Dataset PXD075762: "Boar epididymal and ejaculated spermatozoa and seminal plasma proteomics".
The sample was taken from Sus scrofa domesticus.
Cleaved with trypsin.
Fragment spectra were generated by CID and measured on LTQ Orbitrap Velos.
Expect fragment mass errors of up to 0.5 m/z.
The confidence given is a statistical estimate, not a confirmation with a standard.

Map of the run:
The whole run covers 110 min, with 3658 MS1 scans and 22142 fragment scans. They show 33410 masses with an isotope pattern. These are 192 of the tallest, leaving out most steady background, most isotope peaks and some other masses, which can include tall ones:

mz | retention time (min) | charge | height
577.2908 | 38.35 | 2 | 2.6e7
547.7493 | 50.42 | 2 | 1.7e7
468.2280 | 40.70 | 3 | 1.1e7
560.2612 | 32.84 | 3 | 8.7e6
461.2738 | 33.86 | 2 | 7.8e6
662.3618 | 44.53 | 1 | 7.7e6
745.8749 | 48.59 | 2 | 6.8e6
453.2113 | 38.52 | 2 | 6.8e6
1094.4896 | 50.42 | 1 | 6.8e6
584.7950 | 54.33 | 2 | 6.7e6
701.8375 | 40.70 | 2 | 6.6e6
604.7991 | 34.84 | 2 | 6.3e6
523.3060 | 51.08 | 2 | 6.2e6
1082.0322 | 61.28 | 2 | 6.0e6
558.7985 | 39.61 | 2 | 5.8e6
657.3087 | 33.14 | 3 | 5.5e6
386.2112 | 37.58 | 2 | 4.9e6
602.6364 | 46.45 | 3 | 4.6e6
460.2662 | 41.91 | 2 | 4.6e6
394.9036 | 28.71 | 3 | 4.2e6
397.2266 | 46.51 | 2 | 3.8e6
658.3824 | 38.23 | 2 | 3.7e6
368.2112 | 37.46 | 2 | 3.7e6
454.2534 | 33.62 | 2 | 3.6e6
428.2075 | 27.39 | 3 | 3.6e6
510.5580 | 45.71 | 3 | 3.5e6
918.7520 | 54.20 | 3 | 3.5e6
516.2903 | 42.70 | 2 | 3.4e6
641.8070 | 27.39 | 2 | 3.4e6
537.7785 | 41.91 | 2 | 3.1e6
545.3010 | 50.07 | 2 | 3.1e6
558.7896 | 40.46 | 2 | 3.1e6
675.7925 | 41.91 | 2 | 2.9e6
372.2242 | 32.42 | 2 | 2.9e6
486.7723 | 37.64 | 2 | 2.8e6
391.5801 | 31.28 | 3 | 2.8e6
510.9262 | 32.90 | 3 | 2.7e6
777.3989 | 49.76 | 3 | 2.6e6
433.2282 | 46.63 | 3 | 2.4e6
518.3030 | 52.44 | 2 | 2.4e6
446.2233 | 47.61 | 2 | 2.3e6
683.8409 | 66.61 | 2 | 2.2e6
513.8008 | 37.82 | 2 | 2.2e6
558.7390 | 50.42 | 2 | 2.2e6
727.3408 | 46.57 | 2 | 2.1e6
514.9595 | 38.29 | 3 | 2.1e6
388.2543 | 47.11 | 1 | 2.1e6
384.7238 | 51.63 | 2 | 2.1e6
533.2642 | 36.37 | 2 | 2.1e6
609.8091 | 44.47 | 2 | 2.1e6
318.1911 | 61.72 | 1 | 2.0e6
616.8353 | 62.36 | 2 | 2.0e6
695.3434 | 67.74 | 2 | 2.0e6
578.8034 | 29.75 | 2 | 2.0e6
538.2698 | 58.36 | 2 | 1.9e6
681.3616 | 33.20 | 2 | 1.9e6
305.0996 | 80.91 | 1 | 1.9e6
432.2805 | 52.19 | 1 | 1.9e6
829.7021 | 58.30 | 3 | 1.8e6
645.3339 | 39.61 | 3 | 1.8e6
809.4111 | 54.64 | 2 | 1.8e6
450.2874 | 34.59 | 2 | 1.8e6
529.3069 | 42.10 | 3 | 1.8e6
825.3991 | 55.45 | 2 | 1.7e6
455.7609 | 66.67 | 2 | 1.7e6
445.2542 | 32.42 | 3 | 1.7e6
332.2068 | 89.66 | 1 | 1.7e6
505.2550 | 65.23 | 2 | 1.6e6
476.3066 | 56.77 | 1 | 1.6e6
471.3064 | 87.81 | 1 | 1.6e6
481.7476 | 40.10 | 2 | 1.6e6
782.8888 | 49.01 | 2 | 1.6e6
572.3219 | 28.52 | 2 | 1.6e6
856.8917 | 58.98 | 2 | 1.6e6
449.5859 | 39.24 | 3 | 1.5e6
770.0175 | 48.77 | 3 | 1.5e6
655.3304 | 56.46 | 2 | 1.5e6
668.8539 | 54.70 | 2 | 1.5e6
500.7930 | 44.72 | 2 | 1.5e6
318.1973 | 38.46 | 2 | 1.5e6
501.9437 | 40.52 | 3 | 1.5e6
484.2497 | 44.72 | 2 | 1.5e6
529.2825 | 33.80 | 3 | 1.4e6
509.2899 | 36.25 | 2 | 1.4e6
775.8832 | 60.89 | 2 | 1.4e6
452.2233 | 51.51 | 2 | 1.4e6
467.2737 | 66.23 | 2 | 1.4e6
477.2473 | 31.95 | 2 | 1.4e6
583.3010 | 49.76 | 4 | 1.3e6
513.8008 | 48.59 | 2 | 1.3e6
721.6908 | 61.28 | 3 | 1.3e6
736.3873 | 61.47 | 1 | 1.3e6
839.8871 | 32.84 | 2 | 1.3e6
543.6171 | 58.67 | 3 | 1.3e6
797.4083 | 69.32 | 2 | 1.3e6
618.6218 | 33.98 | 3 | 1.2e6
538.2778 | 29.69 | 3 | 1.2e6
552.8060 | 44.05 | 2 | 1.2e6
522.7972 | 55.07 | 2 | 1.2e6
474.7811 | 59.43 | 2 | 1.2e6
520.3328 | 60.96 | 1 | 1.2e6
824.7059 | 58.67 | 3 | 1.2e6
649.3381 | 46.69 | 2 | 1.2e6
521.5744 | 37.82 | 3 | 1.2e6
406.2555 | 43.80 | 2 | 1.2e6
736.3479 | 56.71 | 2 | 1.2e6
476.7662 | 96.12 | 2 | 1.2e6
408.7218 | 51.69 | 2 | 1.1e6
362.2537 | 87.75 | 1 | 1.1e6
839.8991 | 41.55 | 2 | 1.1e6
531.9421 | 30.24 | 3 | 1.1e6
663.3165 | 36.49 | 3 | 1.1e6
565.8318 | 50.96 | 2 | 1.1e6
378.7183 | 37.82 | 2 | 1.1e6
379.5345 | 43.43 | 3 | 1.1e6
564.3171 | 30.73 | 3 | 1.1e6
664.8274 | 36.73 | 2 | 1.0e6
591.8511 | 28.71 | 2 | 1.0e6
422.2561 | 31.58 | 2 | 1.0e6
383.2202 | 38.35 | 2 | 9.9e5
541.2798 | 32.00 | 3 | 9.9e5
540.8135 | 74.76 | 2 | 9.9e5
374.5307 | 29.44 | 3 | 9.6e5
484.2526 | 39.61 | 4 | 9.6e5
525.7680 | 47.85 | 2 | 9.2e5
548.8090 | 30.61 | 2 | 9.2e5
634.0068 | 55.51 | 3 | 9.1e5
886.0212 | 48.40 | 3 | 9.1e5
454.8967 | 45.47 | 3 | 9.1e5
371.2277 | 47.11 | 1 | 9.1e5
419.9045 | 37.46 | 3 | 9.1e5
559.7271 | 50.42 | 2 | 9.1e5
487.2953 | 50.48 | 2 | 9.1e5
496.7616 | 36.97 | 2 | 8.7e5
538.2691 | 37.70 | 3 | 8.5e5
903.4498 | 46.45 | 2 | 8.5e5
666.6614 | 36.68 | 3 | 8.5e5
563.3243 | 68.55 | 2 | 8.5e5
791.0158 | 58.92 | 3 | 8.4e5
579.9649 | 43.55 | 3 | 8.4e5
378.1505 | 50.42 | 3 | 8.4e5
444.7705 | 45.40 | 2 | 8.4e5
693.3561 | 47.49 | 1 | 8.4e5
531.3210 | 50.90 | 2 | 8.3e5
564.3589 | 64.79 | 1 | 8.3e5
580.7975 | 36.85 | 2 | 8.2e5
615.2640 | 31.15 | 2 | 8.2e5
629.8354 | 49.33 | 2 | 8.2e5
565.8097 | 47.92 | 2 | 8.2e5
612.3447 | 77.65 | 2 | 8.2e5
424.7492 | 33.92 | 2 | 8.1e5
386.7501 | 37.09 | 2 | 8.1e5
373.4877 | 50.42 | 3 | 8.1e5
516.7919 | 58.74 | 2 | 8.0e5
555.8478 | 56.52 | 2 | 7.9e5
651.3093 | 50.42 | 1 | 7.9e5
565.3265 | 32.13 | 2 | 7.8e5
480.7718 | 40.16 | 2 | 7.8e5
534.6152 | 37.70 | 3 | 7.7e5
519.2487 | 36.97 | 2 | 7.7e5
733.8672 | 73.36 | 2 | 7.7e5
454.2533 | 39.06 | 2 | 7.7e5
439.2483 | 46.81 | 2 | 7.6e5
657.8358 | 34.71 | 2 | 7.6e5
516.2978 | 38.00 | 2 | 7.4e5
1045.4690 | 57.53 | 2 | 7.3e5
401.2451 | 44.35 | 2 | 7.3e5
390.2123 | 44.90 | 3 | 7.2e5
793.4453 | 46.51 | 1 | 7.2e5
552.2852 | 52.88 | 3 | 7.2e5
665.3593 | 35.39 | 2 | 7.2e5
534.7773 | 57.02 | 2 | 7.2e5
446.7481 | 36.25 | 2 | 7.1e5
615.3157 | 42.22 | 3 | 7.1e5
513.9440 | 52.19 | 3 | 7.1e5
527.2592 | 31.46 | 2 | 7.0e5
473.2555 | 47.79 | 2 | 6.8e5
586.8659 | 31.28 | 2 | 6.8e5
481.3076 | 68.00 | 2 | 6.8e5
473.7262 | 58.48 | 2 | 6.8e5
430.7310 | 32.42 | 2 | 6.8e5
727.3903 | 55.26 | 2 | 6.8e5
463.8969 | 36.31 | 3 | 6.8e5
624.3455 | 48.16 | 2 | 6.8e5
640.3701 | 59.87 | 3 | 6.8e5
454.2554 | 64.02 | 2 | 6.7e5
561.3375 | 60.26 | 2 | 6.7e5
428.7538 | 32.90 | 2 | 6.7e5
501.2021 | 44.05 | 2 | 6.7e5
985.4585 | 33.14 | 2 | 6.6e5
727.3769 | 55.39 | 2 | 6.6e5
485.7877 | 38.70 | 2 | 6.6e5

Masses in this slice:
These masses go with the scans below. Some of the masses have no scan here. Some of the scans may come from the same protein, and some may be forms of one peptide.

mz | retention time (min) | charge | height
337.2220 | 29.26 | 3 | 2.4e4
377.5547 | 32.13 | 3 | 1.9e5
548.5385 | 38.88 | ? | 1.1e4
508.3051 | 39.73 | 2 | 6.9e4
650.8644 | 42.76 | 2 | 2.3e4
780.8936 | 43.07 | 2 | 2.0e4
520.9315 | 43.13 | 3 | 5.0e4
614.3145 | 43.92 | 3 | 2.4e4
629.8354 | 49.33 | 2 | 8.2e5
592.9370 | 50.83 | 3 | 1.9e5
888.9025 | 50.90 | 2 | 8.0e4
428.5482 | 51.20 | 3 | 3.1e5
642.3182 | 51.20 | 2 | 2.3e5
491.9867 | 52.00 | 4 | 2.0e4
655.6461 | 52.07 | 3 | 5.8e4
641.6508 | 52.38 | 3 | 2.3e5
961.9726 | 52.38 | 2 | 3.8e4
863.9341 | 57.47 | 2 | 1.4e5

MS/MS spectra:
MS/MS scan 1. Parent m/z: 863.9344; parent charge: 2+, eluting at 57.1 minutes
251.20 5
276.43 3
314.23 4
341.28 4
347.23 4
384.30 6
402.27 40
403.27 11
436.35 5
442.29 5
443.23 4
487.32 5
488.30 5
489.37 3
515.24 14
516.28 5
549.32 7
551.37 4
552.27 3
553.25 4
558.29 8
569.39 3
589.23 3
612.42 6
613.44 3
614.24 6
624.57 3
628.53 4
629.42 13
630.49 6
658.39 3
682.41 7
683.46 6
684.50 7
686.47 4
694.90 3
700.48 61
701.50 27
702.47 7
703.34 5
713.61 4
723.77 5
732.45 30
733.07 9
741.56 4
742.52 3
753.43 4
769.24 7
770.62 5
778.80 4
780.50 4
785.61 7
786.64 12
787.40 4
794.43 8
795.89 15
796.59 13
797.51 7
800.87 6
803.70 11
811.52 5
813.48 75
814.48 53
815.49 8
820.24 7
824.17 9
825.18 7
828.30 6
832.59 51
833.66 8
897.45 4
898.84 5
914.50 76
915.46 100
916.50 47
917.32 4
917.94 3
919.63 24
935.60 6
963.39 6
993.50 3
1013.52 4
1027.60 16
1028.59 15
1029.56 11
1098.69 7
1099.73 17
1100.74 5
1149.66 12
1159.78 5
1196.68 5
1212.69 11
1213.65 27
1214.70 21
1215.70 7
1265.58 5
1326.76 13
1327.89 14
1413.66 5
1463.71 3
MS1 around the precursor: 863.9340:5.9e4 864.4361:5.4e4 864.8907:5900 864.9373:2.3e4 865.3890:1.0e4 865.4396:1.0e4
Marked peaks: 569.39 -> y4; 914.50 -> y7; 1027.60 -> y8; 1098.69 -> y9; 1212.69 -> y10; 402.27 -> b3; 515.24 -> b4; 629.42 -> b5; 700.48 -> b6; 813.48 -> b7; 551.37 -> y4-18; 897.45 -> y7-17; 384.30 -> b3-18; 612.42 -> b5-17; 682.41 -> b6-18; 993.50 -> b9-18; 487.32 -> a4; 403.27 -> b3+i; 516.28 -> b4+i; 613.44 -> b5-17+i; 630.49 -> b5+i; 701.50 -> b6+i
Call: TYHINAIPTFQM[Oxidation]FK
Confidence: fairly confident, 90%
Alternatives: none found

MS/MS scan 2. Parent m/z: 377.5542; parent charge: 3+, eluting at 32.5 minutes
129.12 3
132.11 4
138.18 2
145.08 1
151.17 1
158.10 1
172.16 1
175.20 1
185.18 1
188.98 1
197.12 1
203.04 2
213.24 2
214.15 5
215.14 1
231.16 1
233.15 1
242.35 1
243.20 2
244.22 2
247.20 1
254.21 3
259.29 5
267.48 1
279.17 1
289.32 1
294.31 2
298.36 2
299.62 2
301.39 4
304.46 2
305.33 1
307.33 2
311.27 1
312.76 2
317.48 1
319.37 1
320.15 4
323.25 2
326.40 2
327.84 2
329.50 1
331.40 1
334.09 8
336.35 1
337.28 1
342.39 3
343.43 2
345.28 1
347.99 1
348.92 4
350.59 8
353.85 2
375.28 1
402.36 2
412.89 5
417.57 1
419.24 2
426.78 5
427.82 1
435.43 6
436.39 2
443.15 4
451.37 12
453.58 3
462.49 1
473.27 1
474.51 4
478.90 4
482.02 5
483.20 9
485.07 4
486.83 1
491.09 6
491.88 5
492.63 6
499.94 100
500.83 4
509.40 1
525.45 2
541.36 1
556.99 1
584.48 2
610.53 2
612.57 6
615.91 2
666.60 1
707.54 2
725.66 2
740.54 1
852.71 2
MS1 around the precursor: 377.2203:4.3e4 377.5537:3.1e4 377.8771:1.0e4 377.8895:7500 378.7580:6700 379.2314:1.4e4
Marked peaks: no assignments
Call: unassigned

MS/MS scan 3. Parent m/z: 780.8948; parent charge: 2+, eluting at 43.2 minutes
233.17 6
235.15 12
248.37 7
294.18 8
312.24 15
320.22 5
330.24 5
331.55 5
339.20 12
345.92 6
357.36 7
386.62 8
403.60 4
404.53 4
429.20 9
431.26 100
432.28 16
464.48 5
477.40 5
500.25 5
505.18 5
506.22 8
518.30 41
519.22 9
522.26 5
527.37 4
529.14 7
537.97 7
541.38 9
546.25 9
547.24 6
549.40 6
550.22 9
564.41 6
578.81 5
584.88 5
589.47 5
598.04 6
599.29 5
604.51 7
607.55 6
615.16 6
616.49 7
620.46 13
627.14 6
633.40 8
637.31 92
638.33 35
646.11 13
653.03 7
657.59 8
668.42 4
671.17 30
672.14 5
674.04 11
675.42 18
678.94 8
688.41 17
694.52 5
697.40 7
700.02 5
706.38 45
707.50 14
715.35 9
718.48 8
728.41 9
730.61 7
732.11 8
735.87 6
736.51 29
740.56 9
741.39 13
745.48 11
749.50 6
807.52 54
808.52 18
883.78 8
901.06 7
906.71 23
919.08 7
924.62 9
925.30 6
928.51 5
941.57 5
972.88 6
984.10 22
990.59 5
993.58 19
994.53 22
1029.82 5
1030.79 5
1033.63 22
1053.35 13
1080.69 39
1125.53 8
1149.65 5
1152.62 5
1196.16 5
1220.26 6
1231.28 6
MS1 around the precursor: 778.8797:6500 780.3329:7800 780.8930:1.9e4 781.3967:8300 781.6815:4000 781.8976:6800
Marked peaks: 312.24 -> y2; 807.52 -> y7; 906.71 -> y8; 993.58 -> y9; 1080.69 -> y10; 671.17 -> y12^2; 924.62 -> b9; 294.18 -> y2-18; 620.46 -> y5-17; 550.22 -> b5-18; 637.31 -> y5 or b6-18; 808.52 -> y7+i
Call: YGPYSSVGLPVEHR
Confidence: confident, 99%
Alternatives: none found

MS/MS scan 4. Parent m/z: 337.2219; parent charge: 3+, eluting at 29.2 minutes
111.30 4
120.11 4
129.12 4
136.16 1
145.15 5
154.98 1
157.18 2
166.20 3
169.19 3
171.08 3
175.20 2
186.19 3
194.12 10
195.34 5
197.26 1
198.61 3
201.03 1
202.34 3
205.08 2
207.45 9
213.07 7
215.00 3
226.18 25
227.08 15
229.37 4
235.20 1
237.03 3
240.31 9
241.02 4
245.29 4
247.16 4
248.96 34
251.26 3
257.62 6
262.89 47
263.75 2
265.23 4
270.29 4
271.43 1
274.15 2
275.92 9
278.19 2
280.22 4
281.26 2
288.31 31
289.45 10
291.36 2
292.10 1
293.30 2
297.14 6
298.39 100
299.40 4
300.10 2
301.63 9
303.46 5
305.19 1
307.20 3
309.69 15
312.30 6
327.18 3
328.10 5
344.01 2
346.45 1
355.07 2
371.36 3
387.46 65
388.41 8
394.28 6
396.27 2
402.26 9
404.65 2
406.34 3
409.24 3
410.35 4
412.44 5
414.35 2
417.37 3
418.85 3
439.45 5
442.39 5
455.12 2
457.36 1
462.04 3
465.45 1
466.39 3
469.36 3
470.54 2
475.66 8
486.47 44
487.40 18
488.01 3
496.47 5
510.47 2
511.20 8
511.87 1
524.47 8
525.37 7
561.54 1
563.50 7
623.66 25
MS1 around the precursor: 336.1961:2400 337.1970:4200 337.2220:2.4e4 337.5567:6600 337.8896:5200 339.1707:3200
Marked peaks: 175.20 -> y1; 288.31 -> y2; 387.46 -> y3; 486.47 -> y4; 226.18 -> b2; 524.47 -> b5; 262.89 -> b5^2; 623.66 -> b6; 388.41 -> y3+i; 487.40 -> y4+i
Call: PKNALVVLR
Confidence: confident, 98%
Alternatives: none found

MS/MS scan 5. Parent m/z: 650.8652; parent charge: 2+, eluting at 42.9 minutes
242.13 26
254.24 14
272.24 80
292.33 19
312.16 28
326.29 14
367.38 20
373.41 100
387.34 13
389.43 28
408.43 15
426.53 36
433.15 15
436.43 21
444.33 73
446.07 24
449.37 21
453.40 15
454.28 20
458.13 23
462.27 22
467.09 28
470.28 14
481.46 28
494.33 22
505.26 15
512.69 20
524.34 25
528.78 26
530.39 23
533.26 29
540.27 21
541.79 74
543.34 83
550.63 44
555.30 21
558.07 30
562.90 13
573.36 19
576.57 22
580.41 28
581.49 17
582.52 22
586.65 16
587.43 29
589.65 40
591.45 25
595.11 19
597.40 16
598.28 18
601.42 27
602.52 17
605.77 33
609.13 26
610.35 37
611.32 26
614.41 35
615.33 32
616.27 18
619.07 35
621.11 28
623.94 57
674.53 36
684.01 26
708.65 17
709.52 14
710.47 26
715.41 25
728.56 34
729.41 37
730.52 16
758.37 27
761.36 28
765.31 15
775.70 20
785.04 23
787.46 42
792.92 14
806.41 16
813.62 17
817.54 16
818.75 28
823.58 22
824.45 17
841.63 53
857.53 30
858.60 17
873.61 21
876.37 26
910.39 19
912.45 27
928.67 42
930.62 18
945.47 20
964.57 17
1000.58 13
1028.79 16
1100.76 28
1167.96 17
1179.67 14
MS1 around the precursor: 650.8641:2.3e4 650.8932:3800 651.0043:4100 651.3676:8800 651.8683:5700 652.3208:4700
Marked peaks: 272.24 -> y2; 373.41 -> y3; 444.33 -> y4; 543.34 -> y5; 614.41 -> y6; 728.56 -> y7; 841.63 -> y8; 912.45 -> y9; 1100.76 -> y11; 389.43 -> b4; 573.36 -> b6; 758.37 -> b8; 857.53 -> b9; 928.67 -> b10; 254.24 -> y2-18; 555.30 -> b6-18; 858.60 -> b9+i
Call: ISTSALNAVATPR
Confidence: confident, 99%
Alternatives: none found

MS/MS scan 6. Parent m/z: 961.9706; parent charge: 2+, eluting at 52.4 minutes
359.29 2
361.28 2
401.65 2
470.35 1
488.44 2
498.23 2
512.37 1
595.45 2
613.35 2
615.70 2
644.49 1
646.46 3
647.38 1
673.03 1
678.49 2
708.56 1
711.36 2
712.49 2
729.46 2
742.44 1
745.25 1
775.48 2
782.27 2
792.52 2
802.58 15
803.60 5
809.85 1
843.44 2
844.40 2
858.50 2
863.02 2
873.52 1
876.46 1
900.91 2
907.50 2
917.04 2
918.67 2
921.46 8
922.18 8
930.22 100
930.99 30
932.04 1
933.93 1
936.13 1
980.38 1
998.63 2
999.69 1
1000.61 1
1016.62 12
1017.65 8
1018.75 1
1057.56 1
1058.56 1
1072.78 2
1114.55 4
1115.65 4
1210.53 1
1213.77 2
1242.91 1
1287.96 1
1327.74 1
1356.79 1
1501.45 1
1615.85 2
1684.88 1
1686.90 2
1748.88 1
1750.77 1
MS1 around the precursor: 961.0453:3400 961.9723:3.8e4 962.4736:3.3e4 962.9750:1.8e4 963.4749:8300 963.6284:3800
Marked peaks: 359.29 -> y3; 802.58 -> y7; 1016.62 -> y9; 792.52 -> b7; 1114.55 -> y10-17; 803.60 -> y7+i; 1017.65 -> y9+i
Call: NVM[Oxidation]FANVDVDSARELAR
Confidence: confident, 99%
Alternatives: none found

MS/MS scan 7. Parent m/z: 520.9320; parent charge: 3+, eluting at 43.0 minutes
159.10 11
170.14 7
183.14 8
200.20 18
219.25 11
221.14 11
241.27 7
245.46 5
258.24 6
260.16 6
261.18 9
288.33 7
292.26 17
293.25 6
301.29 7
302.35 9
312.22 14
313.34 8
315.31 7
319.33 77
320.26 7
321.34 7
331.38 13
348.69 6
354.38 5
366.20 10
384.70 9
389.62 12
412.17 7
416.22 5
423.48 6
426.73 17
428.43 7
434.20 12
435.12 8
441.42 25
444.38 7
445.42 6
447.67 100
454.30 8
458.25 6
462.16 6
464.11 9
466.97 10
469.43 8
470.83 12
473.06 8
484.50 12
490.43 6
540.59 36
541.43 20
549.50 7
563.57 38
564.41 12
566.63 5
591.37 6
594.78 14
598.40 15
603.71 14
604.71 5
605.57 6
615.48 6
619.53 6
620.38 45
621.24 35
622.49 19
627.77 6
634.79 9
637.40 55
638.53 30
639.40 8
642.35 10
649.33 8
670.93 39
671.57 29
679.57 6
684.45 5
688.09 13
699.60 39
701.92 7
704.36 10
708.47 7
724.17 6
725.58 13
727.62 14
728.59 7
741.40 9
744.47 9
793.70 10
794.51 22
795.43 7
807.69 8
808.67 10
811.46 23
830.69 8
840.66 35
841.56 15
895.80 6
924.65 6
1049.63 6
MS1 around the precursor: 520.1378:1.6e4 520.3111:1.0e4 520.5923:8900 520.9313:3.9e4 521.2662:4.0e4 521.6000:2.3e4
The same neutral mass as scan 3, at another charge and at about the same time. Shared peaks include that scan's b9, y2 and y12^2.
Marked peaks: 312.22 -> y2; 441.42 -> y3; 637.40 -> y5; 319.33 -> y5^2; 670.93 -> y12^2; 447.67 -> y12^3; 699.60 -> y13^2; 466.97 -> y13^3; 221.14 -> b2; 811.46 -> b8; 924.65 -> b9; 620.38 -> y5-17; 540.59 -> y10^2 or y4; 638.53 -> y5+i
Call: YGPYSSVGLPVEHR
Confidence: confident, 99%
Alternatives: none found

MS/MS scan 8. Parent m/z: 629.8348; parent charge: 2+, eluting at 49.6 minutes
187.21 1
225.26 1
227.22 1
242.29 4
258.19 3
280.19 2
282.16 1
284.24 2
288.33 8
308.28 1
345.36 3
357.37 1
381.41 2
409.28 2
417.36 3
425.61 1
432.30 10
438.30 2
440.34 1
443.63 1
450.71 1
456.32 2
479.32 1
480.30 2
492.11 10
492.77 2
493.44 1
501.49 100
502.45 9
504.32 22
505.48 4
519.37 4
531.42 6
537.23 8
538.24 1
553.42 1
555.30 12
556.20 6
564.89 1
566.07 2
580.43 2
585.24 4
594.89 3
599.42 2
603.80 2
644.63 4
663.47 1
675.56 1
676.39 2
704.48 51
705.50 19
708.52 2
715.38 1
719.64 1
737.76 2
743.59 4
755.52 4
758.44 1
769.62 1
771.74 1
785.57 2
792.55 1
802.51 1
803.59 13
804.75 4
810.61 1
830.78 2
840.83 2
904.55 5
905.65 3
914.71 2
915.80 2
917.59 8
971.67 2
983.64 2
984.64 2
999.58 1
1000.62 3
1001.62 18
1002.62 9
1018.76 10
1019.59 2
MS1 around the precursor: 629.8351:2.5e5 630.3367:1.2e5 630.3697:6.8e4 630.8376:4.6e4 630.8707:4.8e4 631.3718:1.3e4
Marked peaks: 288.33 -> y2; 417.36 -> y3; 504.32 -> y4; 704.48 -> y6; 803.59 -> y7; 904.55 -> y8; 1001.62 -> y9; 501.49 -> y9^2; 258.19 -> b3; 456.32 -> b5; 555.30 -> b6; 755.52 -> b8; 599.42 -> y5-18; 983.64 -> y9-18; 984.64 -> y9-17; 537.23 -> b6-18; 505.48 -> y4+i; 538.24 -> b6-18+i; 705.50 -> y6+i; 804.75 -> y7+i; 905.65 -> y8+i; 1002.62 -> y9+i
Call: AGEPTVSLSELR
Confidence: confident, 99%
Alternatives: none found

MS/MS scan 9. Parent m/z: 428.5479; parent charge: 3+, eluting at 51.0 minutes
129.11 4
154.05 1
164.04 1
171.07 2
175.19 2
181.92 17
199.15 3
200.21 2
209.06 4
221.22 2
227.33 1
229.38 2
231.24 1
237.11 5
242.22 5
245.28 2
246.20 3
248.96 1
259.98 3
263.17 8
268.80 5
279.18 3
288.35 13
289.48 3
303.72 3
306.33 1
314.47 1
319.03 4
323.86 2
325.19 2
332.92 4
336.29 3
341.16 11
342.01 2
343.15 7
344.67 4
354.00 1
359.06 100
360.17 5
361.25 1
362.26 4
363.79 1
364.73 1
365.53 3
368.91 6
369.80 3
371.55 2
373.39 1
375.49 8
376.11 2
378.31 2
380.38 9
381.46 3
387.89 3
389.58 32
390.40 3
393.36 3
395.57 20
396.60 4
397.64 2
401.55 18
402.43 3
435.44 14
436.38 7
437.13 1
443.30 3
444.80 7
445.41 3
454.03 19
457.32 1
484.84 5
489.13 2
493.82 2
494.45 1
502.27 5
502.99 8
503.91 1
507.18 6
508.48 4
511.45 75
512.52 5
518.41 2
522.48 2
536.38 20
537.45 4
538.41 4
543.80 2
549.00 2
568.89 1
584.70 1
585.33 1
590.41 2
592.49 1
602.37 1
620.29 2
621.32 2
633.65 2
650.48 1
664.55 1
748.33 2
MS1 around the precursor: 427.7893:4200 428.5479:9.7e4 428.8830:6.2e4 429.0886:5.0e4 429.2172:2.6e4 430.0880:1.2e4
Marked peaks: 175.19 -> y1; 288.35 -> y2; 435.44 -> y3; 536.38 -> y4; 389.58 -> y6^2; 454.03 -> y7^2; 511.45 -> y8^2; 263.17 -> b2; 507.18 -> b4; 620.29 -> b5; 518.41 -> y4-18; 380.38 -> y6-18^2; 537.45 -> y4+i
Call: DM[Oxidation]DELKTFLR
Confidence: confident, 99%
Alternatives: none found

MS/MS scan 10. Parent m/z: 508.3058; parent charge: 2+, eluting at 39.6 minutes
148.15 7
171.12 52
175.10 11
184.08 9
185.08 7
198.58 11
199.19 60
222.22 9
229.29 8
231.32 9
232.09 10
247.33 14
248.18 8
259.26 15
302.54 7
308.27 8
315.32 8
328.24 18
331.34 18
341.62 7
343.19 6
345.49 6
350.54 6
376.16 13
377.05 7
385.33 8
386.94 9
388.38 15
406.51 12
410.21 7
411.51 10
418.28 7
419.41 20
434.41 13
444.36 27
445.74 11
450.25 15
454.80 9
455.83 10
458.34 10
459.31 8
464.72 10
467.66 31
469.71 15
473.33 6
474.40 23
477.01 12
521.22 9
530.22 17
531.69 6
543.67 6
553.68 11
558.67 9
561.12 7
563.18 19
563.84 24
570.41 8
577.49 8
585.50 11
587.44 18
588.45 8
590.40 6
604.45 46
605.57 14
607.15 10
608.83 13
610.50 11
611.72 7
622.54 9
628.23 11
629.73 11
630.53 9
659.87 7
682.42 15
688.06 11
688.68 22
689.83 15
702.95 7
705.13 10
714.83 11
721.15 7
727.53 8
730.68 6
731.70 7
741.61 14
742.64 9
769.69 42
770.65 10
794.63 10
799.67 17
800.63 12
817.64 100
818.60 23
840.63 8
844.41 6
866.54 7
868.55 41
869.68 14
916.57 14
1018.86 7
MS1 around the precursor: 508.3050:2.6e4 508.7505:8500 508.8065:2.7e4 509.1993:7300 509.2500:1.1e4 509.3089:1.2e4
Marked peaks: 148.15 -> y1; 247.33 -> y2; 474.40 -> y4; 587.44 -> y5; 688.68 -> y6; 817.64 -> y7; 916.57 -> y8; 199.19 -> b2; 328.24 -> b3; 769.69 -> b7; 868.55 -> b8; 171.12 -> a2; 840.63 -> a8; 588.45 -> y5+i; 770.65 -> b7+i; 818.60 -> y7+i; 869.68 -> b8+i
Call: VVETLKVVE
Confidence: confident, 99%
Alternatives: none found

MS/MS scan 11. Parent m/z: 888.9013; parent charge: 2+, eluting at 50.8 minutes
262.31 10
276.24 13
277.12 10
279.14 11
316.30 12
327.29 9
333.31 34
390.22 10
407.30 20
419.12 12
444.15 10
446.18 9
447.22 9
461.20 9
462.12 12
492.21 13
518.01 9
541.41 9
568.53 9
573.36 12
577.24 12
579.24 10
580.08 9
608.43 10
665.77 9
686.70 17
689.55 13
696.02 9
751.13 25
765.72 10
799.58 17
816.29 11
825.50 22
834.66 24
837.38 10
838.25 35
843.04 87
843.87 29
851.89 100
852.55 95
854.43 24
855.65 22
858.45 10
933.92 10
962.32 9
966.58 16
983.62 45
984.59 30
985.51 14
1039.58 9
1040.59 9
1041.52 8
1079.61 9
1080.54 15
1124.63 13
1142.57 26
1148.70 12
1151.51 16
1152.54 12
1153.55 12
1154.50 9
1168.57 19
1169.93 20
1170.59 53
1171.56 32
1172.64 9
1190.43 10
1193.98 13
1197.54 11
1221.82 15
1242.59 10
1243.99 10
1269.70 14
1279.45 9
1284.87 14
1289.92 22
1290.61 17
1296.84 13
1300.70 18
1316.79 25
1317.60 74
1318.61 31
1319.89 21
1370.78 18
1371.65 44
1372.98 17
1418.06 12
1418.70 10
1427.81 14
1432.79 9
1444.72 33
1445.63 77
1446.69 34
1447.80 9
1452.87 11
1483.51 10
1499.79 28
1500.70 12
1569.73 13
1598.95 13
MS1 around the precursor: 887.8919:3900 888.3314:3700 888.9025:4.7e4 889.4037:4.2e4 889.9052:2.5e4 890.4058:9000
Marked peaks: 333.31 -> y3; 461.20 -> y4; 608.43 -> y5; 1079.61 -> y8; 1242.59 -> y9; 1370.78 -> y11; 1499.79 -> y12; 407.30 -> b3; 854.43 -> b7; 983.62 -> b8; 1316.79 -> b10; 1444.72 -> b11; 390.22 -> b3-17; 446.18 -> b4-18; 447.22 -> b4-17; 1151.51 -> b9-18; 984.59 -> b8+i; 1500.70 -> y12+i
Call: NYEGAYREWFQKEG
Confidence: confident, 99%
Alternatives: none found

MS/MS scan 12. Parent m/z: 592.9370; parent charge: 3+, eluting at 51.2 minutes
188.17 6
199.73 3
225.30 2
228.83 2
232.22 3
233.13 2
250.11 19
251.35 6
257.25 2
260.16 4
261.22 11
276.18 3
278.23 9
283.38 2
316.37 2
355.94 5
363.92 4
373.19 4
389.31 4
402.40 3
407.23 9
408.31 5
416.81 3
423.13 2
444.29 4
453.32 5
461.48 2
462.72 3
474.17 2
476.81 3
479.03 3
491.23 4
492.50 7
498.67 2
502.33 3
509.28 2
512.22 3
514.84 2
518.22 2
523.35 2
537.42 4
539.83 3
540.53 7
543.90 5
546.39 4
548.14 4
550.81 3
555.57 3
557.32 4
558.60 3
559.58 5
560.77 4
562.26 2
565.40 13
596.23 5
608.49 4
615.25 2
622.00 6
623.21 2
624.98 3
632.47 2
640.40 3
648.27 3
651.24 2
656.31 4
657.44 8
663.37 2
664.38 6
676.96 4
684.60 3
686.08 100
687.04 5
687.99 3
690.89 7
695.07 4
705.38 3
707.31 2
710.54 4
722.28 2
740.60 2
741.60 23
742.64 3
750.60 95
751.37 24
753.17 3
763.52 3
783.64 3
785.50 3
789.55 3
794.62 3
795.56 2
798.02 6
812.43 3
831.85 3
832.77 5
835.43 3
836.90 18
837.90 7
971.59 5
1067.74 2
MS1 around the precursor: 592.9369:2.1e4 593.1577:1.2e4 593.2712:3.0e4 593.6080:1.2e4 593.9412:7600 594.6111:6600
Marked peaks: 686.08 -> y11^2; 750.60 -> y12^2; 278.23 -> b2; 407.23 -> b3; 741.60 -> y12-18^2; 261.22 -> b2-17; 250.11 -> a2
Call: NYEGAYREWFQKEG
Confidence: confident, 99%
Alternatives: none found

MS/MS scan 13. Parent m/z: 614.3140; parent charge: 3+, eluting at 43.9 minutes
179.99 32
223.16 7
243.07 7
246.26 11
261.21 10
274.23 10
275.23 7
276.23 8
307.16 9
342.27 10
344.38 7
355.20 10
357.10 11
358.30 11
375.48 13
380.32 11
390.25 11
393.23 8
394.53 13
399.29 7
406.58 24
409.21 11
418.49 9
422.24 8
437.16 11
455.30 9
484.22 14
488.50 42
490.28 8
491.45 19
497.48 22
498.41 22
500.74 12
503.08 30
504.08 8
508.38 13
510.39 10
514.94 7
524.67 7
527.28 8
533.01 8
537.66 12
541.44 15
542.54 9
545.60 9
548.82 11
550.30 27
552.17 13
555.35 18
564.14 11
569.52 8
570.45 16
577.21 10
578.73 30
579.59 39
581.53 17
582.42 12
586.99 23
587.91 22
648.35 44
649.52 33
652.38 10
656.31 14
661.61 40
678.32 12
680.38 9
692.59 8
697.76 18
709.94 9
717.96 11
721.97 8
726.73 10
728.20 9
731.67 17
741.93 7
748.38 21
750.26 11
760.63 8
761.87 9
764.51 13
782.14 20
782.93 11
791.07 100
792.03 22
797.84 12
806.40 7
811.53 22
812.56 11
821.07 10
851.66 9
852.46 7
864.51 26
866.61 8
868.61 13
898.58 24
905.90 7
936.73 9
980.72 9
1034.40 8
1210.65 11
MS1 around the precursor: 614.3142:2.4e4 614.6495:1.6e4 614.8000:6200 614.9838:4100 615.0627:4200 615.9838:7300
Marked peaks: 274.23 -> y2; 375.48 -> y3; 488.50 -> y4; 648.35 -> y5; 811.53 -> y6; 898.58 -> y7; 500.74 -> y8^2; 1210.65 -> y10; 726.73 -> y12^2; 791.07 -> y13^2; 864.51 -> y14^2; 261.21 -> b2; 390.25 -> b3; 358.30 -> y3-17; 243.07 -> b2-18; 812.56 -> y6+i
Call: LM[Oxidation]ELKPNTSYC[Carbamidomethyl]LTVR
Confidence: confident, 99%
Alternatives: none found

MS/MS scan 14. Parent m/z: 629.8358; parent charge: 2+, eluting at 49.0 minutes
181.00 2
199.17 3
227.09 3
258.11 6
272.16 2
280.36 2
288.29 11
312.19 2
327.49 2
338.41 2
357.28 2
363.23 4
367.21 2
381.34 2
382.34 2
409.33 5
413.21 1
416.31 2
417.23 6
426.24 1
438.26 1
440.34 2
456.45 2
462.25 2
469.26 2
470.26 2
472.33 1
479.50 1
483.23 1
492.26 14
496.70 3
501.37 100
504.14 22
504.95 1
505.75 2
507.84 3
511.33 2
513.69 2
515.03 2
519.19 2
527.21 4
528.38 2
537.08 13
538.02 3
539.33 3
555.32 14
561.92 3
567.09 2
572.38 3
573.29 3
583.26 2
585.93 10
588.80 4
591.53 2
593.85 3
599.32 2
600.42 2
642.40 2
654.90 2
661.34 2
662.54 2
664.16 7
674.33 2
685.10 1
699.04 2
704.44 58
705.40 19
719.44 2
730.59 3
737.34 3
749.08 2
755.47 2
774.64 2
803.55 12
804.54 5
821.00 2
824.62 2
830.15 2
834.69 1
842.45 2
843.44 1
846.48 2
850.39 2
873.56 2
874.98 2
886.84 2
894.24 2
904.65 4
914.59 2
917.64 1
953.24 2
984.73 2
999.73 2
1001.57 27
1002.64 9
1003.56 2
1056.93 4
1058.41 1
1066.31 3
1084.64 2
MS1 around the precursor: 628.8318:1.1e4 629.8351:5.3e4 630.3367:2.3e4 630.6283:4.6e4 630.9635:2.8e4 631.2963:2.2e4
The same precursor as scan 8. The peaks in common include that scan's y2, y3, y4, y6, y7, y8, y9 and y9^2.
Marked peaks: 288.29 -> y2; 417.23 -> y3; 504.14 -> y4; 704.44 -> y6; 803.55 -> y7; 904.65 -> y8; 1001.57 -> y9; 501.37 -> y9^2; 258.11 -> b3; 456.45 -> b5; 555.32 -> b6; 642.40 -> b7; 755.47 -> b8; 599.32 -> y5-18; 492.26 -> y9-18^2; 737.34 -> b8-18; 504.95 -> y4+i; 705.40 -> y6+i; 804.54 -> y7+i; 1002.64 -> y9+i
Call: AGEPTVSLSELR
Confidence: confident, 99%
Alternatives: none found

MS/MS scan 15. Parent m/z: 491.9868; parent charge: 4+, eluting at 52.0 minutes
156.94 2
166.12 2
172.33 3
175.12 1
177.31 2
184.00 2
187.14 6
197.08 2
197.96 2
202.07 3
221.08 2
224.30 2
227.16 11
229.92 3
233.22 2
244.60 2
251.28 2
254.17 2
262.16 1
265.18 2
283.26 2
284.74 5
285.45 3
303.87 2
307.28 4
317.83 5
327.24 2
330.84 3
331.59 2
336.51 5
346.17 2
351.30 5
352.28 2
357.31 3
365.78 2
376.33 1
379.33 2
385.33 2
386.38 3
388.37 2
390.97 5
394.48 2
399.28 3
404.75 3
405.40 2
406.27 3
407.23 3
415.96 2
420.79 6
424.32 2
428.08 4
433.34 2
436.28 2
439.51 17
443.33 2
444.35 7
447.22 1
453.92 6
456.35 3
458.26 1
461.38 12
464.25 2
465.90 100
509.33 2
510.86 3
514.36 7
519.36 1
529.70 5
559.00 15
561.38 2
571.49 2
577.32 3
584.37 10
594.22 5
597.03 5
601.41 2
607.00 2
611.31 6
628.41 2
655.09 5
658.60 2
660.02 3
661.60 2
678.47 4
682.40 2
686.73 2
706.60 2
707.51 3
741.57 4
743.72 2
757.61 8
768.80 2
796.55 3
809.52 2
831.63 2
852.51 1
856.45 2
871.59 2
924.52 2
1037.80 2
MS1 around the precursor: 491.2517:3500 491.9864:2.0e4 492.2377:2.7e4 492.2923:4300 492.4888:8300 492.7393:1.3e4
Marked peaks: 399.28 -> y3; 514.36 -> y4; 465.90 -> y7^2; 461.38 -> y12^3; 584.37 -> b5; 809.52 -> b8; 757.61 -> y6-17
Call: [Acetyl]-MEPSPAPGPERLFDSHR
Confidence: fairly confident, 95%
Alternatives: none found

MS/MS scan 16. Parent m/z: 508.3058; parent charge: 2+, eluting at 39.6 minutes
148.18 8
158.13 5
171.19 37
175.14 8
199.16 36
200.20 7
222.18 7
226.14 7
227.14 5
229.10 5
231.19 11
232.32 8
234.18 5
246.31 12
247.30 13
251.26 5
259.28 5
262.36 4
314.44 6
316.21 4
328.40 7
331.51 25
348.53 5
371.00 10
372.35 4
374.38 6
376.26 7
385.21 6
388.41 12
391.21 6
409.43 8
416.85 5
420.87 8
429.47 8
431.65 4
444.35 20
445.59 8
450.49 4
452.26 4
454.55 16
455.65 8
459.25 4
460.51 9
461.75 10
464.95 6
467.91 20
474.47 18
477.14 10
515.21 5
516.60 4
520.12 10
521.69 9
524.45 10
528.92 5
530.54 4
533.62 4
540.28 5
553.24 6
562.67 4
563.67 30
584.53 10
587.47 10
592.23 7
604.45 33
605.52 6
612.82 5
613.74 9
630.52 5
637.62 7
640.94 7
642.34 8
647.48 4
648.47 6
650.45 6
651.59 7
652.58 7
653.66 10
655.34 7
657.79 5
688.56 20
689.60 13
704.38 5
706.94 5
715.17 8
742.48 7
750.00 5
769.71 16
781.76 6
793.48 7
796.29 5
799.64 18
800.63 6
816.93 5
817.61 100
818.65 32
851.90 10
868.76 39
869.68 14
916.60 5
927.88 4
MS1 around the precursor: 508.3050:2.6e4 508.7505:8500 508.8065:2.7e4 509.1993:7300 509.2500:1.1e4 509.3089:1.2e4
The same precursor as scan 10 and at about the same time. Shared peaks include that scan's b8, y1, y2, y4, y5, y6, y7 and y8.
Marked peaks: 148.18 -> y1; 247.30 -> y2; 474.47 -> y4; 587.47 -> y5; 688.56 -> y6; 817.61 -> y7; 916.60 -> y8; 199.16 -> b2; 429.47 -> b4; 769.71 -> b7; 868.76 -> b8; 524.45 -> b5-18; 171.19 -> a2; 818.65 -> y7+i; 869.68 -> b8+i
Call: VVETLKVVE
Confidence: confident, 99%
Alternatives: none found

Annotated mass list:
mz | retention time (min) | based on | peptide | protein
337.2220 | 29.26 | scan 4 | PKNALVVLR | C14H10orf53
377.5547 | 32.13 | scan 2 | not assigned | -
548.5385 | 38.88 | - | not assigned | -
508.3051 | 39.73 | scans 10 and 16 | VVETLKVVE | Sperm acrosome developmental regulator (A0A4X1UB69)
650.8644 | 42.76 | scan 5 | ISTSALNAVATPR | Theg spermatid protein like (A0A8D1WFC4)
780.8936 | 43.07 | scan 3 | YGPYSSVGLPVEHR | C14H10orf53
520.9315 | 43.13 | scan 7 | YGPYSSVGLPVEHR | C14H10orf53
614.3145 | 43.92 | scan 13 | LM[Oxidation]ELKPNTSYC[Carbamidomethyl]LTVR | FNDC8
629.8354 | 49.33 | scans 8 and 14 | AGEPTVSLSELR | Thiosulfate:glutathione sulfurtransferase isoform 1 (A0A480LCU5)
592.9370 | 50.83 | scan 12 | NYEGAYREWFQKEG | Thiosulfate:glutathione sulfurtransferase isoform 1 (A0A480LCU5)
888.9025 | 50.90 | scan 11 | NYEGAYREWFQKEG | Thiosulfate:glutathione sulfurtransferase isoform 1 (A0A480LCU5)
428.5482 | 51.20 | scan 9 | DM[Oxidation]DELKTFLR | TXNDC8
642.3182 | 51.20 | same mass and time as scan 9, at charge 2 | DM[Oxidation]DELKTFLR | TXNDC8
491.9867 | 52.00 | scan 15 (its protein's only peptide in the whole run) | [Acetyl]-MEPSPAPGPERLFDSHR | AUP1 (rests on one peptide)
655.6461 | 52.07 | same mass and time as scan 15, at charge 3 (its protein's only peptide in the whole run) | [Acetyl]-MEPSPAPGPERLFDSHR | AUP1 (rests on one peptide)
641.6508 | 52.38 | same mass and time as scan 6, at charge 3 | NVM[Oxidation]FANVDVDSARELAR | TXNDC8
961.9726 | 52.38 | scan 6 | NVM[Oxidation]FANVDVDSARELAR | TXNDC8
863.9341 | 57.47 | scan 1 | TYHINAIPTFQM[Oxidation]FK | TXNDC8

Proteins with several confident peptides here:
- Scans 1, 6 and 9: 3 peptides of Thioredoxin domain-containing protein 8 (TXNDC8, A0A8D0J108). These scans cover residues 7-16 and 51-81 of its 127 residues.
- Scans 3, 4 and 7: 2 peptides of Uncharacterized protein (C14H10orf53, A0A8D0YBE8). These scans cover residues 2-24 of its 93 residues.
- Scans 8, 11, 12 and 14: 2 peptides of Thiosulfate:glutathione sulfurtransferase isoform 1 (A0A480LCU5). These scans cover residues 24-35 and 124-137 of its 137 residues.